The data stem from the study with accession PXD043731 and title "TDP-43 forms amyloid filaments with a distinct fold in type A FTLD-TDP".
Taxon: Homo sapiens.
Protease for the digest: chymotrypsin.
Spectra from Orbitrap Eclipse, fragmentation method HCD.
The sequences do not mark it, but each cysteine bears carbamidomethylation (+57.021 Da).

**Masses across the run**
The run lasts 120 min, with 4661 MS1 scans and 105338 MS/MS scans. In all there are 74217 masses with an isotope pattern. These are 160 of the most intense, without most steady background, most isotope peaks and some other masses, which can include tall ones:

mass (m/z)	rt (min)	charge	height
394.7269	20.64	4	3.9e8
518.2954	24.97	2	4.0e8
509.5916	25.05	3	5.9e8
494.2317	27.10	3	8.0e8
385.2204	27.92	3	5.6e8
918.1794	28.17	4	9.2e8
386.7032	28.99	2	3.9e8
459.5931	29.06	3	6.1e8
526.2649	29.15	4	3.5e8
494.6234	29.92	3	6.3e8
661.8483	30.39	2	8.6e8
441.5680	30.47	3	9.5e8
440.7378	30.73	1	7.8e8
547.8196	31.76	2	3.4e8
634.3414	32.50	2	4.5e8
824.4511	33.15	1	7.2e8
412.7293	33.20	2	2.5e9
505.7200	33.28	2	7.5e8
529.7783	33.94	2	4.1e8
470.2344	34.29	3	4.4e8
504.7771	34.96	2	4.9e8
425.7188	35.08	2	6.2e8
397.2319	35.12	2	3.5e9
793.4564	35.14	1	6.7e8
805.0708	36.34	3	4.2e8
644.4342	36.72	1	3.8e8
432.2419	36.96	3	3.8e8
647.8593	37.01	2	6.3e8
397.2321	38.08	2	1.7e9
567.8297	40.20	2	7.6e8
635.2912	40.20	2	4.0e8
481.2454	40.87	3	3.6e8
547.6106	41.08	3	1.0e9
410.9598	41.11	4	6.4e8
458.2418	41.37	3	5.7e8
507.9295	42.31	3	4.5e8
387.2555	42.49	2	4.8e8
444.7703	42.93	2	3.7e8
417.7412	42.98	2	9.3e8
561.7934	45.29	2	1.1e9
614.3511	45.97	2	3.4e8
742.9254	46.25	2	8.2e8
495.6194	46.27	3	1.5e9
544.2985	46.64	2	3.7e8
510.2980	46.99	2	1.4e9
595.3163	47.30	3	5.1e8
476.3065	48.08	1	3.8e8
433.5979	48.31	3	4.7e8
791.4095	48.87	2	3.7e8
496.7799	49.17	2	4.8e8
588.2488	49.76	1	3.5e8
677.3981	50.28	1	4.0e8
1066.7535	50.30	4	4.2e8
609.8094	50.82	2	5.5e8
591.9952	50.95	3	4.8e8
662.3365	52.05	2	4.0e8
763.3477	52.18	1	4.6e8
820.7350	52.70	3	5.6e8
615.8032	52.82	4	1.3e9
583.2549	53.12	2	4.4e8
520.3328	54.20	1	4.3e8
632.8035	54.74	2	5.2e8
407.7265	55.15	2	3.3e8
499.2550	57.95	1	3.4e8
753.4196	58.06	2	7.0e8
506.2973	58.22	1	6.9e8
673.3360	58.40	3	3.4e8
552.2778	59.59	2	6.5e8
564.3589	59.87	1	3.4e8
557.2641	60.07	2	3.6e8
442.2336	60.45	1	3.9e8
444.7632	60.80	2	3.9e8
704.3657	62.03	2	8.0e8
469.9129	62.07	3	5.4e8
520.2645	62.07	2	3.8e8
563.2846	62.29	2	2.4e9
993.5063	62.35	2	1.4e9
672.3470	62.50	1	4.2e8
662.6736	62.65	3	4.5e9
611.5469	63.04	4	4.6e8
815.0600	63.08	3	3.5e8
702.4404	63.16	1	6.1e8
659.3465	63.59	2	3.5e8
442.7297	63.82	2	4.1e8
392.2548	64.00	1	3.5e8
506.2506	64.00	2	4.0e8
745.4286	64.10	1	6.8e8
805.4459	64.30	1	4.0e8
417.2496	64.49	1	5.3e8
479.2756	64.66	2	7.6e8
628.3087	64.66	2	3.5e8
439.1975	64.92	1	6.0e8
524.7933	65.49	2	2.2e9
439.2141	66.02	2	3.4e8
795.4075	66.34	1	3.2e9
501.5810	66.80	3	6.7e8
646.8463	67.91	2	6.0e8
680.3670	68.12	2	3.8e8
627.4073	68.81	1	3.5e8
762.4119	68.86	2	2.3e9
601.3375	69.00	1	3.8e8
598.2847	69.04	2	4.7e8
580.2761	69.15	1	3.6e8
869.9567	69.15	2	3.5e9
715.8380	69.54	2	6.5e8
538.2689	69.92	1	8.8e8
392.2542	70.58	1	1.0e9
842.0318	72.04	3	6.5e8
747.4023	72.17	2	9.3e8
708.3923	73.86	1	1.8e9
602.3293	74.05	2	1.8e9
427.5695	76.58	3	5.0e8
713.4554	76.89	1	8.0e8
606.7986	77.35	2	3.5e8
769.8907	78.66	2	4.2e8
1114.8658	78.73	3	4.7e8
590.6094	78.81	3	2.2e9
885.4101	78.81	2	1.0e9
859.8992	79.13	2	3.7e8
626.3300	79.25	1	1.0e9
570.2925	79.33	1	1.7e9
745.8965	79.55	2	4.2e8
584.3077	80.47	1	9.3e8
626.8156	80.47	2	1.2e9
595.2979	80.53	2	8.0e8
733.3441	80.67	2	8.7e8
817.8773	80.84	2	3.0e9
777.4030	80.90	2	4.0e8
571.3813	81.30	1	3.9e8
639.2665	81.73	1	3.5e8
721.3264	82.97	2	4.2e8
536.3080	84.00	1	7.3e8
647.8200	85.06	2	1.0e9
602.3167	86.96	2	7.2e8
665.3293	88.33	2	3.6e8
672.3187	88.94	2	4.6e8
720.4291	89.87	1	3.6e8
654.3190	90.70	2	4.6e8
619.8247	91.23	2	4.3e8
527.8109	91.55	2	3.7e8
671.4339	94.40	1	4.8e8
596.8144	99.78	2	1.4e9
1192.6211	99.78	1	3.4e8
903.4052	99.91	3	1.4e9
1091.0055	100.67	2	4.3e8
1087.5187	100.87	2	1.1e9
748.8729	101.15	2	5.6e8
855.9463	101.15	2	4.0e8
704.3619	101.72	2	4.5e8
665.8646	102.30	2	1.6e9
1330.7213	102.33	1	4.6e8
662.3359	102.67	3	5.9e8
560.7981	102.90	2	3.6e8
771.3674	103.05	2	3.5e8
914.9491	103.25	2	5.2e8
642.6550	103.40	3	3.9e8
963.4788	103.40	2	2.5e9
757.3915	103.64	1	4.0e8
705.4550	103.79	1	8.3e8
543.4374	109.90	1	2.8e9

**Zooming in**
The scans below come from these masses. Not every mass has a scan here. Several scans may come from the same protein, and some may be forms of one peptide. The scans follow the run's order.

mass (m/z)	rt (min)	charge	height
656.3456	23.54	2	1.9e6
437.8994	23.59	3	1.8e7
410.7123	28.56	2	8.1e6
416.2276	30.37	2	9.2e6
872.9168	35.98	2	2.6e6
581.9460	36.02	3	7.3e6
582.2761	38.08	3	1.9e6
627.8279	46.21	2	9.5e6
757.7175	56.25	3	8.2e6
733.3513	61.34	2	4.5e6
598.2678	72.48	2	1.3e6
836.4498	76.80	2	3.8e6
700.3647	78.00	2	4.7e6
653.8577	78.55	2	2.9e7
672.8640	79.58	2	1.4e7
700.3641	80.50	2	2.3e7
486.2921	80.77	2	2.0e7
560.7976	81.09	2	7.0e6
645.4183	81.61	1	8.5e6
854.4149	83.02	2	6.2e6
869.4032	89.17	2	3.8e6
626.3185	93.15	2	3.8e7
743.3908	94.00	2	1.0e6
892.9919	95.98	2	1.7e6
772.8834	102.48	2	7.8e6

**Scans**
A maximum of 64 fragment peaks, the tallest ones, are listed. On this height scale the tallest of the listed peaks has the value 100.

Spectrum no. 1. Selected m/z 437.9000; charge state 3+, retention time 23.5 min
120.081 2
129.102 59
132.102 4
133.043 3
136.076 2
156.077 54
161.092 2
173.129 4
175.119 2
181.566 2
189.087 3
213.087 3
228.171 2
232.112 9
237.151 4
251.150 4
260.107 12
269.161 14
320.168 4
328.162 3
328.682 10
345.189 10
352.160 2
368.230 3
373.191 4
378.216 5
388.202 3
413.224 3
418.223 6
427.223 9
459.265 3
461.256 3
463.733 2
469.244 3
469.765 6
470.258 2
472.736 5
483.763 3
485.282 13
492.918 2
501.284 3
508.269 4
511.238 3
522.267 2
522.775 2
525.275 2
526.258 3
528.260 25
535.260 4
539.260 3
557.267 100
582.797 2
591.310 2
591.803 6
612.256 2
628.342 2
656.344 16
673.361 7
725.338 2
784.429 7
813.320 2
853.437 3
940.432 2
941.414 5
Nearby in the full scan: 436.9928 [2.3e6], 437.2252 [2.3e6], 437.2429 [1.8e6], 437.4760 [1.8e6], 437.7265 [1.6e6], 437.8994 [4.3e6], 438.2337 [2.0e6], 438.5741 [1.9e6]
Suggested sequence: STRPDVKCVIH (prob. 0.99)
Fragment matches: 133.043 (Imm-C(cam)), 156.077 (y1), 161.092 (a2), 189.087 (b2), 213.087 (int PD), 228.171 (int VK), 232.112 (int CV-CO), 251.150 (y2-H2O), 260.107 (int CV), 269.161 (y2), 320.168 (y5-NH3(2+)), 328.162 (b3-NH3), 328.682 (y5(2+)), 345.189 (b3), 368.230 (y3), 373.191 (int CVI), 378.216 (y6(2+)), 388.202 (int VKC), 463.733 (b8-H2O(2+)), 472.736 (b8(2+)), 501.284 (int KCVI), 522.267 (b9(2+)), 528.260 (y4), 539.260 (b5-H2O), 557.267 (b5), 656.344 (prec(2+)), 784.429 (b7)

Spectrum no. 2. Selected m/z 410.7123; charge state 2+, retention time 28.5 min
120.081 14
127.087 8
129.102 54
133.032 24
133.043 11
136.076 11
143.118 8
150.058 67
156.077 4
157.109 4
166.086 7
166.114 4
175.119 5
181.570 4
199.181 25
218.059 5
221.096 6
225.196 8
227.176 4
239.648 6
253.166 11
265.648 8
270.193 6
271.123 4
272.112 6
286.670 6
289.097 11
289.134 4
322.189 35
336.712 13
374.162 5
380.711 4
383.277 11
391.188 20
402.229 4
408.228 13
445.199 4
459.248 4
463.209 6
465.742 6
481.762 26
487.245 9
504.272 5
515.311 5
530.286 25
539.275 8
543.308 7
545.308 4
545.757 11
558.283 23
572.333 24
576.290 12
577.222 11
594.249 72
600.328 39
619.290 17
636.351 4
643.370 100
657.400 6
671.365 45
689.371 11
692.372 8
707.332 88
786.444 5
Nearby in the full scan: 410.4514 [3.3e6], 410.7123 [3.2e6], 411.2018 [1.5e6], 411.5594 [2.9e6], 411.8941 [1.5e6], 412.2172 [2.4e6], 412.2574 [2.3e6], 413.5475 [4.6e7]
Suggested sequence: LLRCGAM (prob. 0.99)
Fragment matches: 133.043 (Imm-C(cam)), 150.058 (y1), 199.181 (a2), 221.096 (y2), 227.176 (b2), 289.097 (int CGA), 374.162 (int RCG), 383.277 (b3), 445.199 (int RCGA), 487.245 (int LRCG), 515.311 (a4), 543.308 (b4), 572.333 (a5), 577.222 (y5-NH3), 594.249 (y5), 600.328 (b5), 643.370 (a6), 671.365 (b6), 707.332 (y6)

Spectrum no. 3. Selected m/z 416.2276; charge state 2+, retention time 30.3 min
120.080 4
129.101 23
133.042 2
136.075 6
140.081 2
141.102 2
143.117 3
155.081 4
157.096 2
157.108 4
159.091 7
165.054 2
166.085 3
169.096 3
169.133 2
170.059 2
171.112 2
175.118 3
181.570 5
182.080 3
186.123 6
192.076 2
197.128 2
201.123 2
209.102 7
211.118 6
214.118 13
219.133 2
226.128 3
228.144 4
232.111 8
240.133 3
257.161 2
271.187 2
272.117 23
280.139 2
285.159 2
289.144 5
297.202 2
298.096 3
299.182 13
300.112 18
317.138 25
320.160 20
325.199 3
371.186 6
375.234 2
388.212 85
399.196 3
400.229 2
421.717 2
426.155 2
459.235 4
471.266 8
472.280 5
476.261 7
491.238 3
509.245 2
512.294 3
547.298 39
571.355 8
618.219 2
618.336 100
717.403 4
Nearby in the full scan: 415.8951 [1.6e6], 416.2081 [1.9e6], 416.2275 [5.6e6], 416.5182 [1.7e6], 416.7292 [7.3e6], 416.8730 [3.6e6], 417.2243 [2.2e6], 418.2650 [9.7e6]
Suggested sequence: GGVAARPGF (prob. 0.99)
Fragment matches: 120.080 (Imm-F), 166.085 (y1), 186.123 (a3), 214.118 (b3), 257.161 (a4), 285.159 (b4), 299.182 (int AAR), 320.160 (y3), 325.199 (int ARP), 459.235 (y4-NH3), 476.261 (y4), 512.294 (b6), 547.298 (y5), 618.336 (y6), 717.403 (y7)

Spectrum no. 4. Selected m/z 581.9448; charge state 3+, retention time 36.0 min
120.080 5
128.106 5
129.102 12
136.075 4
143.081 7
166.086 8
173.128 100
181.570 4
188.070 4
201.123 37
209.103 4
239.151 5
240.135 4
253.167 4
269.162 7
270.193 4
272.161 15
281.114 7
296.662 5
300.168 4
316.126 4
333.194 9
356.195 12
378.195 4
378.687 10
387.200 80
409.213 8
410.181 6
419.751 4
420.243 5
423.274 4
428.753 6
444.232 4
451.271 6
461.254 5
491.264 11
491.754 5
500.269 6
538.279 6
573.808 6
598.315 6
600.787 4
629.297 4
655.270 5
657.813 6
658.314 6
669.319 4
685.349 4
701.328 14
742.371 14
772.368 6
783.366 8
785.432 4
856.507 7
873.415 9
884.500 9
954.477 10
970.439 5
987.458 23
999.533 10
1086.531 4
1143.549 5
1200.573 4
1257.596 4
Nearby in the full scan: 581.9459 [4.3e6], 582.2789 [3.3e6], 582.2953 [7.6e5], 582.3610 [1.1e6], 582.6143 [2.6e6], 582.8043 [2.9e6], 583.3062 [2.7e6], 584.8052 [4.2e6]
Suggested sequence: TVAASGGGGVNMGSHQKW (prob. 0.99)
Fragment matches: 143.081 (int AA), 173.128 (a2), 201.123 (b2), 272.161 (b3), 333.194 (y2), 410.181 (int GSHQ), 444.232 (y3-NH3), 461.254 (y3), 598.315 (y4), 600.787 (y11(2+)), 629.297 (y12(2+)), 657.813 (y13(2+)), 658.314 (b9), 685.349 (y5), 701.328 (y14(2+)), 742.371 (y6), 772.368 (y16(2+)), 873.415 (y7), 970.439 (y8-NH3), 987.458 (y8), 1086.531 (y9), 1143.549 (y10), 1200.573 (y11), 1257.596 (y12)

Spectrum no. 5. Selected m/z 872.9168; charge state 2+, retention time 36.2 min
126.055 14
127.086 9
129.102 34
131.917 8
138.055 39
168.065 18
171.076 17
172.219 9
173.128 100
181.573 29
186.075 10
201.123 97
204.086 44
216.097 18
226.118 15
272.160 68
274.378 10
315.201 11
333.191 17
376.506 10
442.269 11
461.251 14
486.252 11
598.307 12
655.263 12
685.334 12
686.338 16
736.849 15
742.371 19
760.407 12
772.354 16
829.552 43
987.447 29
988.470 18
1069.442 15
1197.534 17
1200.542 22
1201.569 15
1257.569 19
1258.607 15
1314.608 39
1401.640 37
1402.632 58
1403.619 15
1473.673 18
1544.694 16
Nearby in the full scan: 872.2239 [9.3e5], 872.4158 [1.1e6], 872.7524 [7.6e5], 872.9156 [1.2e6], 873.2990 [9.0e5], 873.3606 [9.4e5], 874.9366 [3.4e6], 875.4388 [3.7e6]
Suggested sequence: TVAASGGGGVNMGSHQKW selected as M+1 (prob. 0.99)
Fragment matches: 173.128 (a2), 201.123 (b2), 216.097 (int ASG), 272.160 (b3), 333.191 (y2), 461.251 (y3), 598.307 (y4), 685.334 (y5), 686.338 (y5 isotope), 736.849 (y15(2+)), 742.371 (y6), 772.354 (y16(2+)), 987.447 (y8), 1200.542 (y11), 1257.569 (y12), 1314.608 (y13), 1401.640 (y14), 1402.632 (y14 isotope)

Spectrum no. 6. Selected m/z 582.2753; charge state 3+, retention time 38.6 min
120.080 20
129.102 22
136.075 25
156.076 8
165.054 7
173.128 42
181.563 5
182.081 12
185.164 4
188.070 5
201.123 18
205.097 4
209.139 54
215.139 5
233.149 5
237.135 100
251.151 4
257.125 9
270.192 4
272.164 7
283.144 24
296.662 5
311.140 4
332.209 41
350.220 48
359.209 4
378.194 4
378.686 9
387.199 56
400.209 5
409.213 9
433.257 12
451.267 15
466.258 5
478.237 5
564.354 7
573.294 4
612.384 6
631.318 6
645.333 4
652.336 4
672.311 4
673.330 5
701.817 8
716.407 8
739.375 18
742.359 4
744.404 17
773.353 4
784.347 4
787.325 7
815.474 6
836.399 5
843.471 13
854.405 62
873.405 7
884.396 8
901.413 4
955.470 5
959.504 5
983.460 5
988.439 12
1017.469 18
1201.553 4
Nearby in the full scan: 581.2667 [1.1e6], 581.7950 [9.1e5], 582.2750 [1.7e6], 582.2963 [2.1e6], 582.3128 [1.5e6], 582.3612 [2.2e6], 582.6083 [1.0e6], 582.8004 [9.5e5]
Compared with scan 4, this peptide measures about 0.99 Da heavier. The peaks in common include that scan's b2, b3, y6 and y7. Moved by the same mass, divided by the ion's charge: scan 4's y8 to 988.439, y11 to 1201.553, y14(2+) to 701.817.
Suggested sequence: TVAASGGGGVN(deam)MGSHQKW (prob. 0.90)
Fragment matches: 173.128 (a2), 201.123 (b2), 205.097 (y1), 272.164 (b3), 701.817 (y14(2+)), 739.375 (b10-H2O), 742.359 (y6), 854.405 (b11-H2O), 873.405 (y7), 988.439 (y8), 1201.553 (y11)

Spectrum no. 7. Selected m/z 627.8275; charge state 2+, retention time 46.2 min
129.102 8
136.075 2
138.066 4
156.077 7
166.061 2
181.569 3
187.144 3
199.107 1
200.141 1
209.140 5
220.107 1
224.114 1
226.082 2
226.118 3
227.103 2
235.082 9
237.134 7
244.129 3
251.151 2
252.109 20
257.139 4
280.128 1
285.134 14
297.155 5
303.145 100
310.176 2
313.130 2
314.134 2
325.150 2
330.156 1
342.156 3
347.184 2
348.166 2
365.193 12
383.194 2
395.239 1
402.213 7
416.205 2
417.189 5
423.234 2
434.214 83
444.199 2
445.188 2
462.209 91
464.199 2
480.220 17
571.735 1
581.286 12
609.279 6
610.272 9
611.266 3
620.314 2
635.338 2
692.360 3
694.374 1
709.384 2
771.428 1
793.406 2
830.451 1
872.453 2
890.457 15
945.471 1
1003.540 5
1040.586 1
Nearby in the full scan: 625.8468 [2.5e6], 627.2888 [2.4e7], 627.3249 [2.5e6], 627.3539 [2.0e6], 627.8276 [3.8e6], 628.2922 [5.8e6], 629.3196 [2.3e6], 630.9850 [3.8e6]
Suggested sequence: NHLPTGPLDKY (prob. 0.99)
Fragment matches: 136.075 (Imm-Y), 224.114 (a2), 235.082 (b2-NH3), 252.109 (b2), 310.176 (y2), 347.184 (b3-H2O), 348.166 (b3-NH3), 365.193 (b3), 620.314 (b6), 635.338 (y5), 692.360 (y6), 793.406 (y7), 830.451 (b8), 872.453 (y8-H2O), 890.457 (y8), 945.471 (b9), 1003.540 (y9)

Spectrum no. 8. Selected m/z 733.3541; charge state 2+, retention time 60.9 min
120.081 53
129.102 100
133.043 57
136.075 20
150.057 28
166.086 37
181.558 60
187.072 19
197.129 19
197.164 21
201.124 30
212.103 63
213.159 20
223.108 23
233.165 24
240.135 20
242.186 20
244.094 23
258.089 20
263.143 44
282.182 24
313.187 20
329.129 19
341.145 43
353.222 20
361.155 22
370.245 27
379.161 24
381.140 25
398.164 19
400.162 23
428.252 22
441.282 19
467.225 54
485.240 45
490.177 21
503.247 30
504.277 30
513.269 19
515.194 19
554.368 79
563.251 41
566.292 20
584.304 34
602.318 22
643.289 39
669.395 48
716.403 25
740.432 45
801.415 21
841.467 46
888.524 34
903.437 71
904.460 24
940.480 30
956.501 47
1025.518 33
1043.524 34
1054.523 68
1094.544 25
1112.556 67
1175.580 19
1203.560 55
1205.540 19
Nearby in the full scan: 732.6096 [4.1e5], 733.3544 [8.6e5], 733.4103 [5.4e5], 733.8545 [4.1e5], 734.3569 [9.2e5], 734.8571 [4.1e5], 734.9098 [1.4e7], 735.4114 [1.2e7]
Suggested sequence: KIQAIDATDSCIM (prob. 0.99)
Fragment matches: 133.043 (Imm-C(cam)), 150.057 (y1), 242.186 (b2), 263.143 (y2), 313.187 (int IQA), 353.222 (b3-NH3), 361.155 (int SCI), 370.245 (b3), 441.282 (b4), 513.269 (b10-H2O(2+)), 554.368 (b5), 669.395 (b6), 740.432 (b7), 841.467 (b8), 956.501 (b9), 1025.518 (b10-H2O), 1043.524 (b10), 1203.560 (b11)

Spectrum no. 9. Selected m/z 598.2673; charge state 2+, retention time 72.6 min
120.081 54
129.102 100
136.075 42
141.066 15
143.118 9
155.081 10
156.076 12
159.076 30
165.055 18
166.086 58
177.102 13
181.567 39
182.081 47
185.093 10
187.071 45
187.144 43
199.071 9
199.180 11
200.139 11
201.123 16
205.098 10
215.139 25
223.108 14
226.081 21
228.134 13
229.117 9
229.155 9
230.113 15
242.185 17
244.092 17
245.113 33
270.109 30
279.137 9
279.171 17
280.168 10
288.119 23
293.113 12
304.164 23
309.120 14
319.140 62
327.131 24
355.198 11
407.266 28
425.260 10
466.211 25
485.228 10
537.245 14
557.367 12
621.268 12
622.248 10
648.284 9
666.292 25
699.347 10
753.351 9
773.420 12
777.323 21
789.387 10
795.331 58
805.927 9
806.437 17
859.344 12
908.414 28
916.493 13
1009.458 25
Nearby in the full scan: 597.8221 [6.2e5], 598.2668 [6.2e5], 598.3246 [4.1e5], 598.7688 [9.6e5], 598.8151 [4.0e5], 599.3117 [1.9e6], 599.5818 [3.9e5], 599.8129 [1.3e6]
Suggested sequence: GETLEEAFHY (prob. 0.99)
Fragment matches: 120.081 (Imm-F), 136.075 (Imm-Y), 159.076 (a2), 182.081 (y1), 187.071 (b2), 270.109 (b3-H2O), 288.119 (b3), 319.140 (y2), 466.211 (y3), 537.245 (y4), 648.284 (y5-H2O), 666.292 (y5), 777.323 (y6-H2O), 795.331 (y6), 908.414 (y7), 1009.458 (y8)

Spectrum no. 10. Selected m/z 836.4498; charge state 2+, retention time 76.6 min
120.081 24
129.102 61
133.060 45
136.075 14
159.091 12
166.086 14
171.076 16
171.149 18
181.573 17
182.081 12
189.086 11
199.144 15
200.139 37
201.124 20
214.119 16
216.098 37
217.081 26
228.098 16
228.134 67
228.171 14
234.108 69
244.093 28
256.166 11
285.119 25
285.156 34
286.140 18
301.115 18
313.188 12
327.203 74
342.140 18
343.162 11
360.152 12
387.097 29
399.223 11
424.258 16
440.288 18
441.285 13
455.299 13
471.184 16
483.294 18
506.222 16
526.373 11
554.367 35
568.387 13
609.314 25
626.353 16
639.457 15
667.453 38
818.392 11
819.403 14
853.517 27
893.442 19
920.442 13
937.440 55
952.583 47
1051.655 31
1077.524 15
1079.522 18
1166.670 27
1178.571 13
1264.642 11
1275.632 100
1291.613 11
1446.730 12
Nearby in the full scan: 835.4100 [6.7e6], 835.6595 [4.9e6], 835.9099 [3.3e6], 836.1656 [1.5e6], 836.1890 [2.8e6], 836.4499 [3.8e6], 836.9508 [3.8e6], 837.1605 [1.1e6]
Suggested sequence: VKVNIIGEVVDQGSTN (prob. 0.99)
Fragment matches: 133.060 (y1), 216.098 (y2-H2O), 217.081 (y2-NH3), 228.171 (b2), 234.108 (y2), 286.140 (int GEV), 301.115 (int DQG), 327.203 (int VNI), 343.162 (int VDQ), 360.152 (y4-H2O), 399.223 (int IGEV), 424.258 (b4-NH3), 440.288 (int VNII), 441.285 (b4), 455.299 (int KVNI), 506.222 (y5), 526.373 (a5), 554.367 (b5), 639.457 (a6), 667.453 (b6), 853.517 (b8), 952.583 (b9), 1051.655 (b10), 1166.670 (b11)

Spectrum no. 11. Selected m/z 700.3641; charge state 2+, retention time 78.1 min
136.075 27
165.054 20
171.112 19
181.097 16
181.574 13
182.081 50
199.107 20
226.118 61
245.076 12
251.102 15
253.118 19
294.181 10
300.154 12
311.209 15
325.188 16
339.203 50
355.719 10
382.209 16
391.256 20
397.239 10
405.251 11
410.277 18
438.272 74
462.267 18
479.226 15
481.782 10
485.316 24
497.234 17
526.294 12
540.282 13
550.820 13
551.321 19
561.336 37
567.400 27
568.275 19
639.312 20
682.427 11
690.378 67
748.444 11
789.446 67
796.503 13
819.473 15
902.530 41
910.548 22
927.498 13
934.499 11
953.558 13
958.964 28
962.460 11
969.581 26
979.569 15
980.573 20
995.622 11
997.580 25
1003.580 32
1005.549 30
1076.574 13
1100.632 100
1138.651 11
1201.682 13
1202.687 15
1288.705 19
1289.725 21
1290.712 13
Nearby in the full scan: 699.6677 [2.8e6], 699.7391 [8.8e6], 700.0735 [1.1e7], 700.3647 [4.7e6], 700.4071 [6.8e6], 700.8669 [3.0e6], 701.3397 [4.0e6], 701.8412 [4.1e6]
Suggested sequence: PGALVPGGVADAAAAY (prob. 0.99)
Fragment matches: 136.075 (Imm-Y), 182.081 (y1), 226.118 (b3), 253.118 (y2), 311.209 (a4), 339.203 (b4), 382.209 (int PGGVA), 410.277 (a5), 438.272 (b5), 497.234 (int PGGVAD), 819.473 (b10), 934.499 (b11), 962.460 (y11), 1076.574 (b13)

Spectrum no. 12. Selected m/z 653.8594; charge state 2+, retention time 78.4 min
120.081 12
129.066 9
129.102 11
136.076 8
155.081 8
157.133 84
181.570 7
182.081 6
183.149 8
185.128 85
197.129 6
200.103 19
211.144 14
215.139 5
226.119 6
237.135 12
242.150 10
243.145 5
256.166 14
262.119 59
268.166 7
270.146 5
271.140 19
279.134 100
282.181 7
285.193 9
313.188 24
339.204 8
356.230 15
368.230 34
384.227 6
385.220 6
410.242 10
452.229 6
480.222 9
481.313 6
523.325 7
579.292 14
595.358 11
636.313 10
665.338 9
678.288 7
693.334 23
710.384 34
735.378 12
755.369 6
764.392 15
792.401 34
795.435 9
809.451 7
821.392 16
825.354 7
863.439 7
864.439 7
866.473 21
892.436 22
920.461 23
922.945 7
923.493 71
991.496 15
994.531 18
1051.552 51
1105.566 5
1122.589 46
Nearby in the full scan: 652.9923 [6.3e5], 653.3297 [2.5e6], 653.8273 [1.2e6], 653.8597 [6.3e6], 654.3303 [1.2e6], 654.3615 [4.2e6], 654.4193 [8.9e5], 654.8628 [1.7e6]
Suggested sequence: ALAGAGGVDNLHVL (prob. 0.99)
Fragment matches: 129.066 (int AG), 157.133 (a2), 185.128 (b2), 200.103 (int AGA), 237.135 (int HV), 242.150 (int LAG), 256.166 (b3), 285.193 (a4), 313.188 (b4), 356.230 (a5), 368.230 (y3), 384.227 (b5), 480.222 (int DNLH), 481.313 (y4), 595.358 (y5), 710.384 (y6), 809.451 (y7), 866.473 (y8), 923.493 (y9), 994.531 (y10), 1051.552 (y11), 1105.566 (y12-NH3), 1122.589 (y12)

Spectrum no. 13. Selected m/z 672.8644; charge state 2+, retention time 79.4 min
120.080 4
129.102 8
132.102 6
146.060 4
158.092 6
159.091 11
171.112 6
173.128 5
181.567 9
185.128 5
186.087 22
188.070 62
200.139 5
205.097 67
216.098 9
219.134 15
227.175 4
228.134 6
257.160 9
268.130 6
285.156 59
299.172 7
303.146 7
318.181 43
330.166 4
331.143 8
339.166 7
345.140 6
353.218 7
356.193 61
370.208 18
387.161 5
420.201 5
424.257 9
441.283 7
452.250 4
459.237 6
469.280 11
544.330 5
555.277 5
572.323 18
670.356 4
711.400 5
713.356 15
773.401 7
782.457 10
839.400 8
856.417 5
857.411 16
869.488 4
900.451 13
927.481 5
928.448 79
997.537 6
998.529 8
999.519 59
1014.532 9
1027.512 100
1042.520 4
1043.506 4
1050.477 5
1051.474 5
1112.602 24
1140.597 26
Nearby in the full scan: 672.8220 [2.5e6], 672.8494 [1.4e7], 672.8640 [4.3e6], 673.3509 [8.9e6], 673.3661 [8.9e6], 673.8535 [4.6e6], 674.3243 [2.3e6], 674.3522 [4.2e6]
Suggested sequence: KCGILPISQESL (prob. 0.90)
Fragment matches: 132.102 (y1), 219.134 (y2), 330.166 (y3-H2O), 459.237 (b4), 544.330 (a5), 572.323 (b5), 773.401 (y7), 782.457 (b7), 869.488 (b8)

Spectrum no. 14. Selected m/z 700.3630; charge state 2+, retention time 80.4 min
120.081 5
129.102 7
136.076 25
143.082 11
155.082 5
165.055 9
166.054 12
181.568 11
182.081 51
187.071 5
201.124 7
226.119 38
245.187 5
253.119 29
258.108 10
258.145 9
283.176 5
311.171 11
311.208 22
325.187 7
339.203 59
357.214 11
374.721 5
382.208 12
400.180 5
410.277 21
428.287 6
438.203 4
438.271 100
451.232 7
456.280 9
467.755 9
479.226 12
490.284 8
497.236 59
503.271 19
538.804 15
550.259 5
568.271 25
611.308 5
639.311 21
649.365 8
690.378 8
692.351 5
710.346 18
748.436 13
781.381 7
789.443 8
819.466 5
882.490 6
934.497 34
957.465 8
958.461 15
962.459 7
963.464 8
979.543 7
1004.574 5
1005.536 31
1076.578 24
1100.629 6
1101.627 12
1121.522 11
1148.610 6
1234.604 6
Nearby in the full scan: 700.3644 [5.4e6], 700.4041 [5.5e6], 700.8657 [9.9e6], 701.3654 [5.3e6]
The same precursor as scan 11, but 2 min later. The peaks in common include that scan's b4, b5, b10, b11, b13, y1, y2 and y11.
Suggested sequence: PGALVPGGVADAAAAY (prob. 0.99)
Fragment matches: 136.076 (Imm-Y), 143.082 (int AA), 155.082 (b2), 182.081 (y1), 187.071 (int AD), 226.119 (b3), 253.119 (y2), 258.108 (int ADA), 311.171 (int VPGG), 311.208 (a4), 339.203 (b4), 382.208 (int PGGVA), 410.277 (a5), 438.271 (b5), 497.236 (int PGGVAD), 649.365 (b8), 748.436 (b9), 819.466 (b10), 934.497 (b11), 962.459 (y11), 963.464 (y11 isotope), 1005.536 (b12), 1076.578 (b13)

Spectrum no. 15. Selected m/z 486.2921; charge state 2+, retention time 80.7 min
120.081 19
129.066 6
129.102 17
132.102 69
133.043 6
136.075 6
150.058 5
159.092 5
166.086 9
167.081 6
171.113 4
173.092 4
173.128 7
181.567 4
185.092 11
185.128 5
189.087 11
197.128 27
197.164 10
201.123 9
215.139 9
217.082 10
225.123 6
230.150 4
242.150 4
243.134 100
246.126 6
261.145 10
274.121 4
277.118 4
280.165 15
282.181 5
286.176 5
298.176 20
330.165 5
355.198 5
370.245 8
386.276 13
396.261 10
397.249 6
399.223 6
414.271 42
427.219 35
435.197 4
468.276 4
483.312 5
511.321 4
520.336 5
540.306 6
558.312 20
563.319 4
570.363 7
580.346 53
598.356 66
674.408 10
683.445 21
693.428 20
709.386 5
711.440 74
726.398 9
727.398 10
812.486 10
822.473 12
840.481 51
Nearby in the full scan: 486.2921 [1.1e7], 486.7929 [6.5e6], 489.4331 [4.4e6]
Suggested sequence: KTALPSLEL (prob. 0.99)
Fragment matches: 132.102 (y1), 167.081 (int PS-H2O), 173.092 (int TA), 173.128 (int SL-CO), 185.092 (int PS), 185.128 (int AL), 201.123 (int SL), 230.150 (b2), 243.134 (y2-H2O), 261.145 (y2), 280.165 (int LPS-H2O), 282.181 (int ALP), 286.176 (int TAL), 298.176 (int LPS), 330.165 (int SLE), 386.276 (a4), 396.261 (b4-H2O), 414.271 (b4), 427.219 (int PSLE), 511.321 (b5), 540.306 (y5-H2O), 558.312 (y5), 570.363 (a6), 580.346 (b6-H2O), 598.356 (b6), 683.445 (a7), 693.428 (b7-H2O), 711.440 (b7), 812.486 (a8), 822.473 (b8-H2O), 840.481 (b8)

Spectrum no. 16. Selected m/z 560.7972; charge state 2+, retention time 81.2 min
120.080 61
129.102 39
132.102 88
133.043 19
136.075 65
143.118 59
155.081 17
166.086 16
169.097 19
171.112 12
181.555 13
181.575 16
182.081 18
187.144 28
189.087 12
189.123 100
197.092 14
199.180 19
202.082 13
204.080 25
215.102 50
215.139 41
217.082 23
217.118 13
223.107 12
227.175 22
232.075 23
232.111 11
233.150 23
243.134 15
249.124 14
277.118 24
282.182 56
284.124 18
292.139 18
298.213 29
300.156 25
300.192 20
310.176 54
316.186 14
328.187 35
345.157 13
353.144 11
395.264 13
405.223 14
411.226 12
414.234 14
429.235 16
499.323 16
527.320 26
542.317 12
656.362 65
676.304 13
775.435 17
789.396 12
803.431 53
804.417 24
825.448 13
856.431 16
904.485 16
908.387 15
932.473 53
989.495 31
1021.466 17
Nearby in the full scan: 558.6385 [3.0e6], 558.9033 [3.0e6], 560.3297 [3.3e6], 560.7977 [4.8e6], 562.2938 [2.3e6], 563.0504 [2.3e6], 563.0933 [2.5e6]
Suggested sequence: KVGEIEFEGL (prob. 0.99)
Fragment matches: 120.080 (Imm-F), 132.102 (y1), 171.112 (y2-H2O), 189.123 (y2), 300.156 (y3-H2O), 414.234 (b4), 499.323 (a5), 527.320 (b5), 656.362 (b6), 775.435 (a7), 803.431 (b7), 932.473 (b8), 989.495 (b9)

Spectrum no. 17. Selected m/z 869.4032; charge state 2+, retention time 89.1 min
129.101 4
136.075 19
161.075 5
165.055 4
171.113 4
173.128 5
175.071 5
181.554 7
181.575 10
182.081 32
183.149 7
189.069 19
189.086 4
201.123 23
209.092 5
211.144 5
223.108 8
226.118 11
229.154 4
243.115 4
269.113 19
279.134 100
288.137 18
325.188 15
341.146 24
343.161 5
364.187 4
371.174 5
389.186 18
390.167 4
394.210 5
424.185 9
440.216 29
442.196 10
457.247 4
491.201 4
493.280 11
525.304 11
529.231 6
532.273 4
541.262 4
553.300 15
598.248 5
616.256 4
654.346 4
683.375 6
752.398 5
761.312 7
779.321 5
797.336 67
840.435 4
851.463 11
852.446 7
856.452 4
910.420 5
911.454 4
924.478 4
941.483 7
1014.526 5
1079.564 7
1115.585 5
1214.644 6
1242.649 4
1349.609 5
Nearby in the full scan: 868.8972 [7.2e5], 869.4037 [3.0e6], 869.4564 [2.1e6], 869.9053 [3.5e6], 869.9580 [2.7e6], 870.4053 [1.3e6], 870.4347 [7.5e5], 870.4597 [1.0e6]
Suggested sequence: GMVTPINDLPGADTSSY (prob. 0.90)
Fragment matches: 136.075 (Imm-Y), 161.075 (a2), 182.081 (y1), 189.069 (b2), 226.118 (int PGA), 269.113 (y2), 288.137 (b3), 325.188 (int PIN), 341.146 (int PGAD), 343.161 (int IND), 371.174 (b4-H2O), 389.186 (b4), 440.216 (int PIND), 442.196 (int PGADT), 553.300 (int PINDL), 779.321 (y8-H2O), 797.336 (y8), 910.420 (y9), 941.483 (b9), 1349.609 (y13)

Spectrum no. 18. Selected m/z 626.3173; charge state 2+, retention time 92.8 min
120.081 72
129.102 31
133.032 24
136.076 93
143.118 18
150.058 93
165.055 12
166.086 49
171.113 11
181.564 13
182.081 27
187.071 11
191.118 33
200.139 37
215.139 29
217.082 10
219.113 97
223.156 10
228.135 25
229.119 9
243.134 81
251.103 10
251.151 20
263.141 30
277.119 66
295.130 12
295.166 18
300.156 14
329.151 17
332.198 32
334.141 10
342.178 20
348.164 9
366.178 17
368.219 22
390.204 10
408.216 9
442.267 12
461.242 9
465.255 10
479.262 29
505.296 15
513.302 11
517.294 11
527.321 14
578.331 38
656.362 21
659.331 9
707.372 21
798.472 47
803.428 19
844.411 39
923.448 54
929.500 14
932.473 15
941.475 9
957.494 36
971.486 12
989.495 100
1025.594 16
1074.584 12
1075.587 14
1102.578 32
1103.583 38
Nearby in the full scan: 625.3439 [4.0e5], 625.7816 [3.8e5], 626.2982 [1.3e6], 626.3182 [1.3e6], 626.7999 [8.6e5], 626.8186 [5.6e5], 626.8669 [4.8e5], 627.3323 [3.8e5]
Against scan 16, this peptide measures about 131.04 Da heavier. Shared peaks include scan 16's b5, b6, b7, b8 and b9. Moved by the same mass: that scan's y1 to 263.141 (y2 here).
Suggested sequence: KVGEIEFEGLM (prob. 0.99)
Fragment matches: 120.081 (Imm-F), 150.058 (y1), 263.141 (y2), 300.156 (int GEI), 334.141 (int FEG), 390.204 (int IEF), 527.321 (b5), 656.362 (b6), 803.428 (b7), 932.473 (b8), 971.486 (b9-H2O), 989.495 (b9), 1074.584 (a10), 1075.587 (a10 isotope), 1102.578 (b10), 1103.583 (b10 isotope)

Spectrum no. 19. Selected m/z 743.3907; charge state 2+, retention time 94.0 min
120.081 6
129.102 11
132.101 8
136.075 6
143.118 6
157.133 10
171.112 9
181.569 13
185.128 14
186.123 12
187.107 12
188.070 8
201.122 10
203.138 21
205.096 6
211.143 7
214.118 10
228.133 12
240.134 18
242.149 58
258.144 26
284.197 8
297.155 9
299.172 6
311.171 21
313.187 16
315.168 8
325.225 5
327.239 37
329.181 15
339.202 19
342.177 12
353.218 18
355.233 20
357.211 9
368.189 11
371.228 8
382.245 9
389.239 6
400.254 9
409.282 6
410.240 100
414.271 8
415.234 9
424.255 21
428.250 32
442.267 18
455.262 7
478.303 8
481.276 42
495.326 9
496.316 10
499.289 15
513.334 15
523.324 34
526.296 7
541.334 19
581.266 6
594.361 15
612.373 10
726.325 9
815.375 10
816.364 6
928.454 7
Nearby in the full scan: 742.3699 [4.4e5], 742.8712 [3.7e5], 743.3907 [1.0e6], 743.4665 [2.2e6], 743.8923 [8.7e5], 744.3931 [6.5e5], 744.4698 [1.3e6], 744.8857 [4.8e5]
Suggested sequence: NVQLACEIQVQAL (prob. 0.90)
Fragment matches: 132.101 (y1), 185.128 (y2-H2O), 186.123 (a2), 203.138 (y2), 214.118 (b2), 313.187 (y3-H2O), 342.177 (b3), 455.262 (b4), 526.296 (b5), 815.375 (b7), 928.454 (b8)

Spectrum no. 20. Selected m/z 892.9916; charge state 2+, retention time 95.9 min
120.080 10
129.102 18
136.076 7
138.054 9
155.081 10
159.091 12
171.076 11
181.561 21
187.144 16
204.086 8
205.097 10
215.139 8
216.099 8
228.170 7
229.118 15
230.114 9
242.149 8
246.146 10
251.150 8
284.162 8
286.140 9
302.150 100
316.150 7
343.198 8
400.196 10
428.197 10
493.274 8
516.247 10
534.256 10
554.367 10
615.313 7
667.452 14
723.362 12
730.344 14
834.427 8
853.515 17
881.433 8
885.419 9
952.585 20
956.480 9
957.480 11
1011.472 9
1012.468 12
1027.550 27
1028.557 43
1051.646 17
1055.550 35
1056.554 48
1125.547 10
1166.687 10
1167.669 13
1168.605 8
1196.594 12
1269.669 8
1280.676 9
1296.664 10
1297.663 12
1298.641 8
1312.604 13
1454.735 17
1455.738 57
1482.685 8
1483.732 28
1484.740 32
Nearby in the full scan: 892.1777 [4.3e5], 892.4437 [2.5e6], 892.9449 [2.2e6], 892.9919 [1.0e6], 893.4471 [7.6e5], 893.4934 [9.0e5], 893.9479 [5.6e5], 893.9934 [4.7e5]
Relative to scan 10, the neutral mass is about 113.08 Da heavier. The peaks in common include that scan's b2, b5, b6, b8, b9, b10 and b11. Moved by the same mass: scan 10's y1 to 246.146 (y2 here).
Suggested sequence: VKVNIIGEVVDQGSTNL (prob. 0.90)
Fragment matches: 228.170 (b2), 229.118 (y2-NH3), 246.146 (y2), 554.367 (b5), 667.452 (b6), 853.515 (b8), 952.585 (b9), 1051.646 (b10), 1166.687 (b11)

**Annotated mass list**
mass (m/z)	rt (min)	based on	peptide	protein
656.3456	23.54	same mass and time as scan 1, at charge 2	STRPDVKCVIH	ADD3
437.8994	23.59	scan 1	STRPDVKCVIH	ADD3
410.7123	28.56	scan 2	LLRCGAM	DMAC2L
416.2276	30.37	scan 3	GGVAARPGF	ELN
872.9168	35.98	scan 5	TVAASGGGGVNMGSHQKW selected as M+1	ADD3
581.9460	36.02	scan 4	TVAASGGGGVNMGSHQKW	ADD3
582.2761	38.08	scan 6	TVAASGGGGVN(deam)MGSHQKW	ADD3
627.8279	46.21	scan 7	NHLPTGPLDKY	DMAC2L
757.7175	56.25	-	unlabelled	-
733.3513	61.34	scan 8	KIQAIDATDSCIM	DMAC2L
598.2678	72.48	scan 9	GETLEEAFHY	ADD3
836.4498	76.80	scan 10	VKVNIIGEVVDQGSTN	ADD3
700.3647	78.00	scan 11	PGALVPGGVADAAAAY	ELN
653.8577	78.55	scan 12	ALAGAGGVDNLHVL	ADD3
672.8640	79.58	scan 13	KCGILPISQESL	ADD3
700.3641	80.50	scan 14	PGALVPGGVADAAAAY	ELN
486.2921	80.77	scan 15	KTALPSLEL	DMAC2L
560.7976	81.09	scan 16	KVGEIEFEGL	ADD3
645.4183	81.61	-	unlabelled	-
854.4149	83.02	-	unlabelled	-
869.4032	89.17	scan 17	GMVTPINDLPGADTSSY	ADD3
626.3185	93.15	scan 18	KVGEIEFEGLM	ADD3
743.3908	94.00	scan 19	NVQLACEIQVQAL	ADD3
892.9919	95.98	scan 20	VKVNIIGEVVDQGSTNL	ADD3
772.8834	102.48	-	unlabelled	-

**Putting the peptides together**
- Scans 1, 4, 5, 6, 9, 10, 12, 13, 16, 17, 18, 19 and 20: 11 peptides of Gamma-adducin (ADD3, Q9UEY8). These scans cover residues 114-130, 190-206, 221-231, 244-255, 300-309, 312-336 and 347-375 of its 706 residues.
- Scans 2, 7, 8 and 15: 4 peptides of ATP synthase subunit s, mitochondrial (DMAC2L, Q99766). These scans cover residues 55-61, 75-98 and 187-195 of its 200 residues.
- Scans 3, 11 and 14: 2 peptides of Elastin (ELN, P15502). These scans cover residues 88-103 and 757-765 of its 786 residues.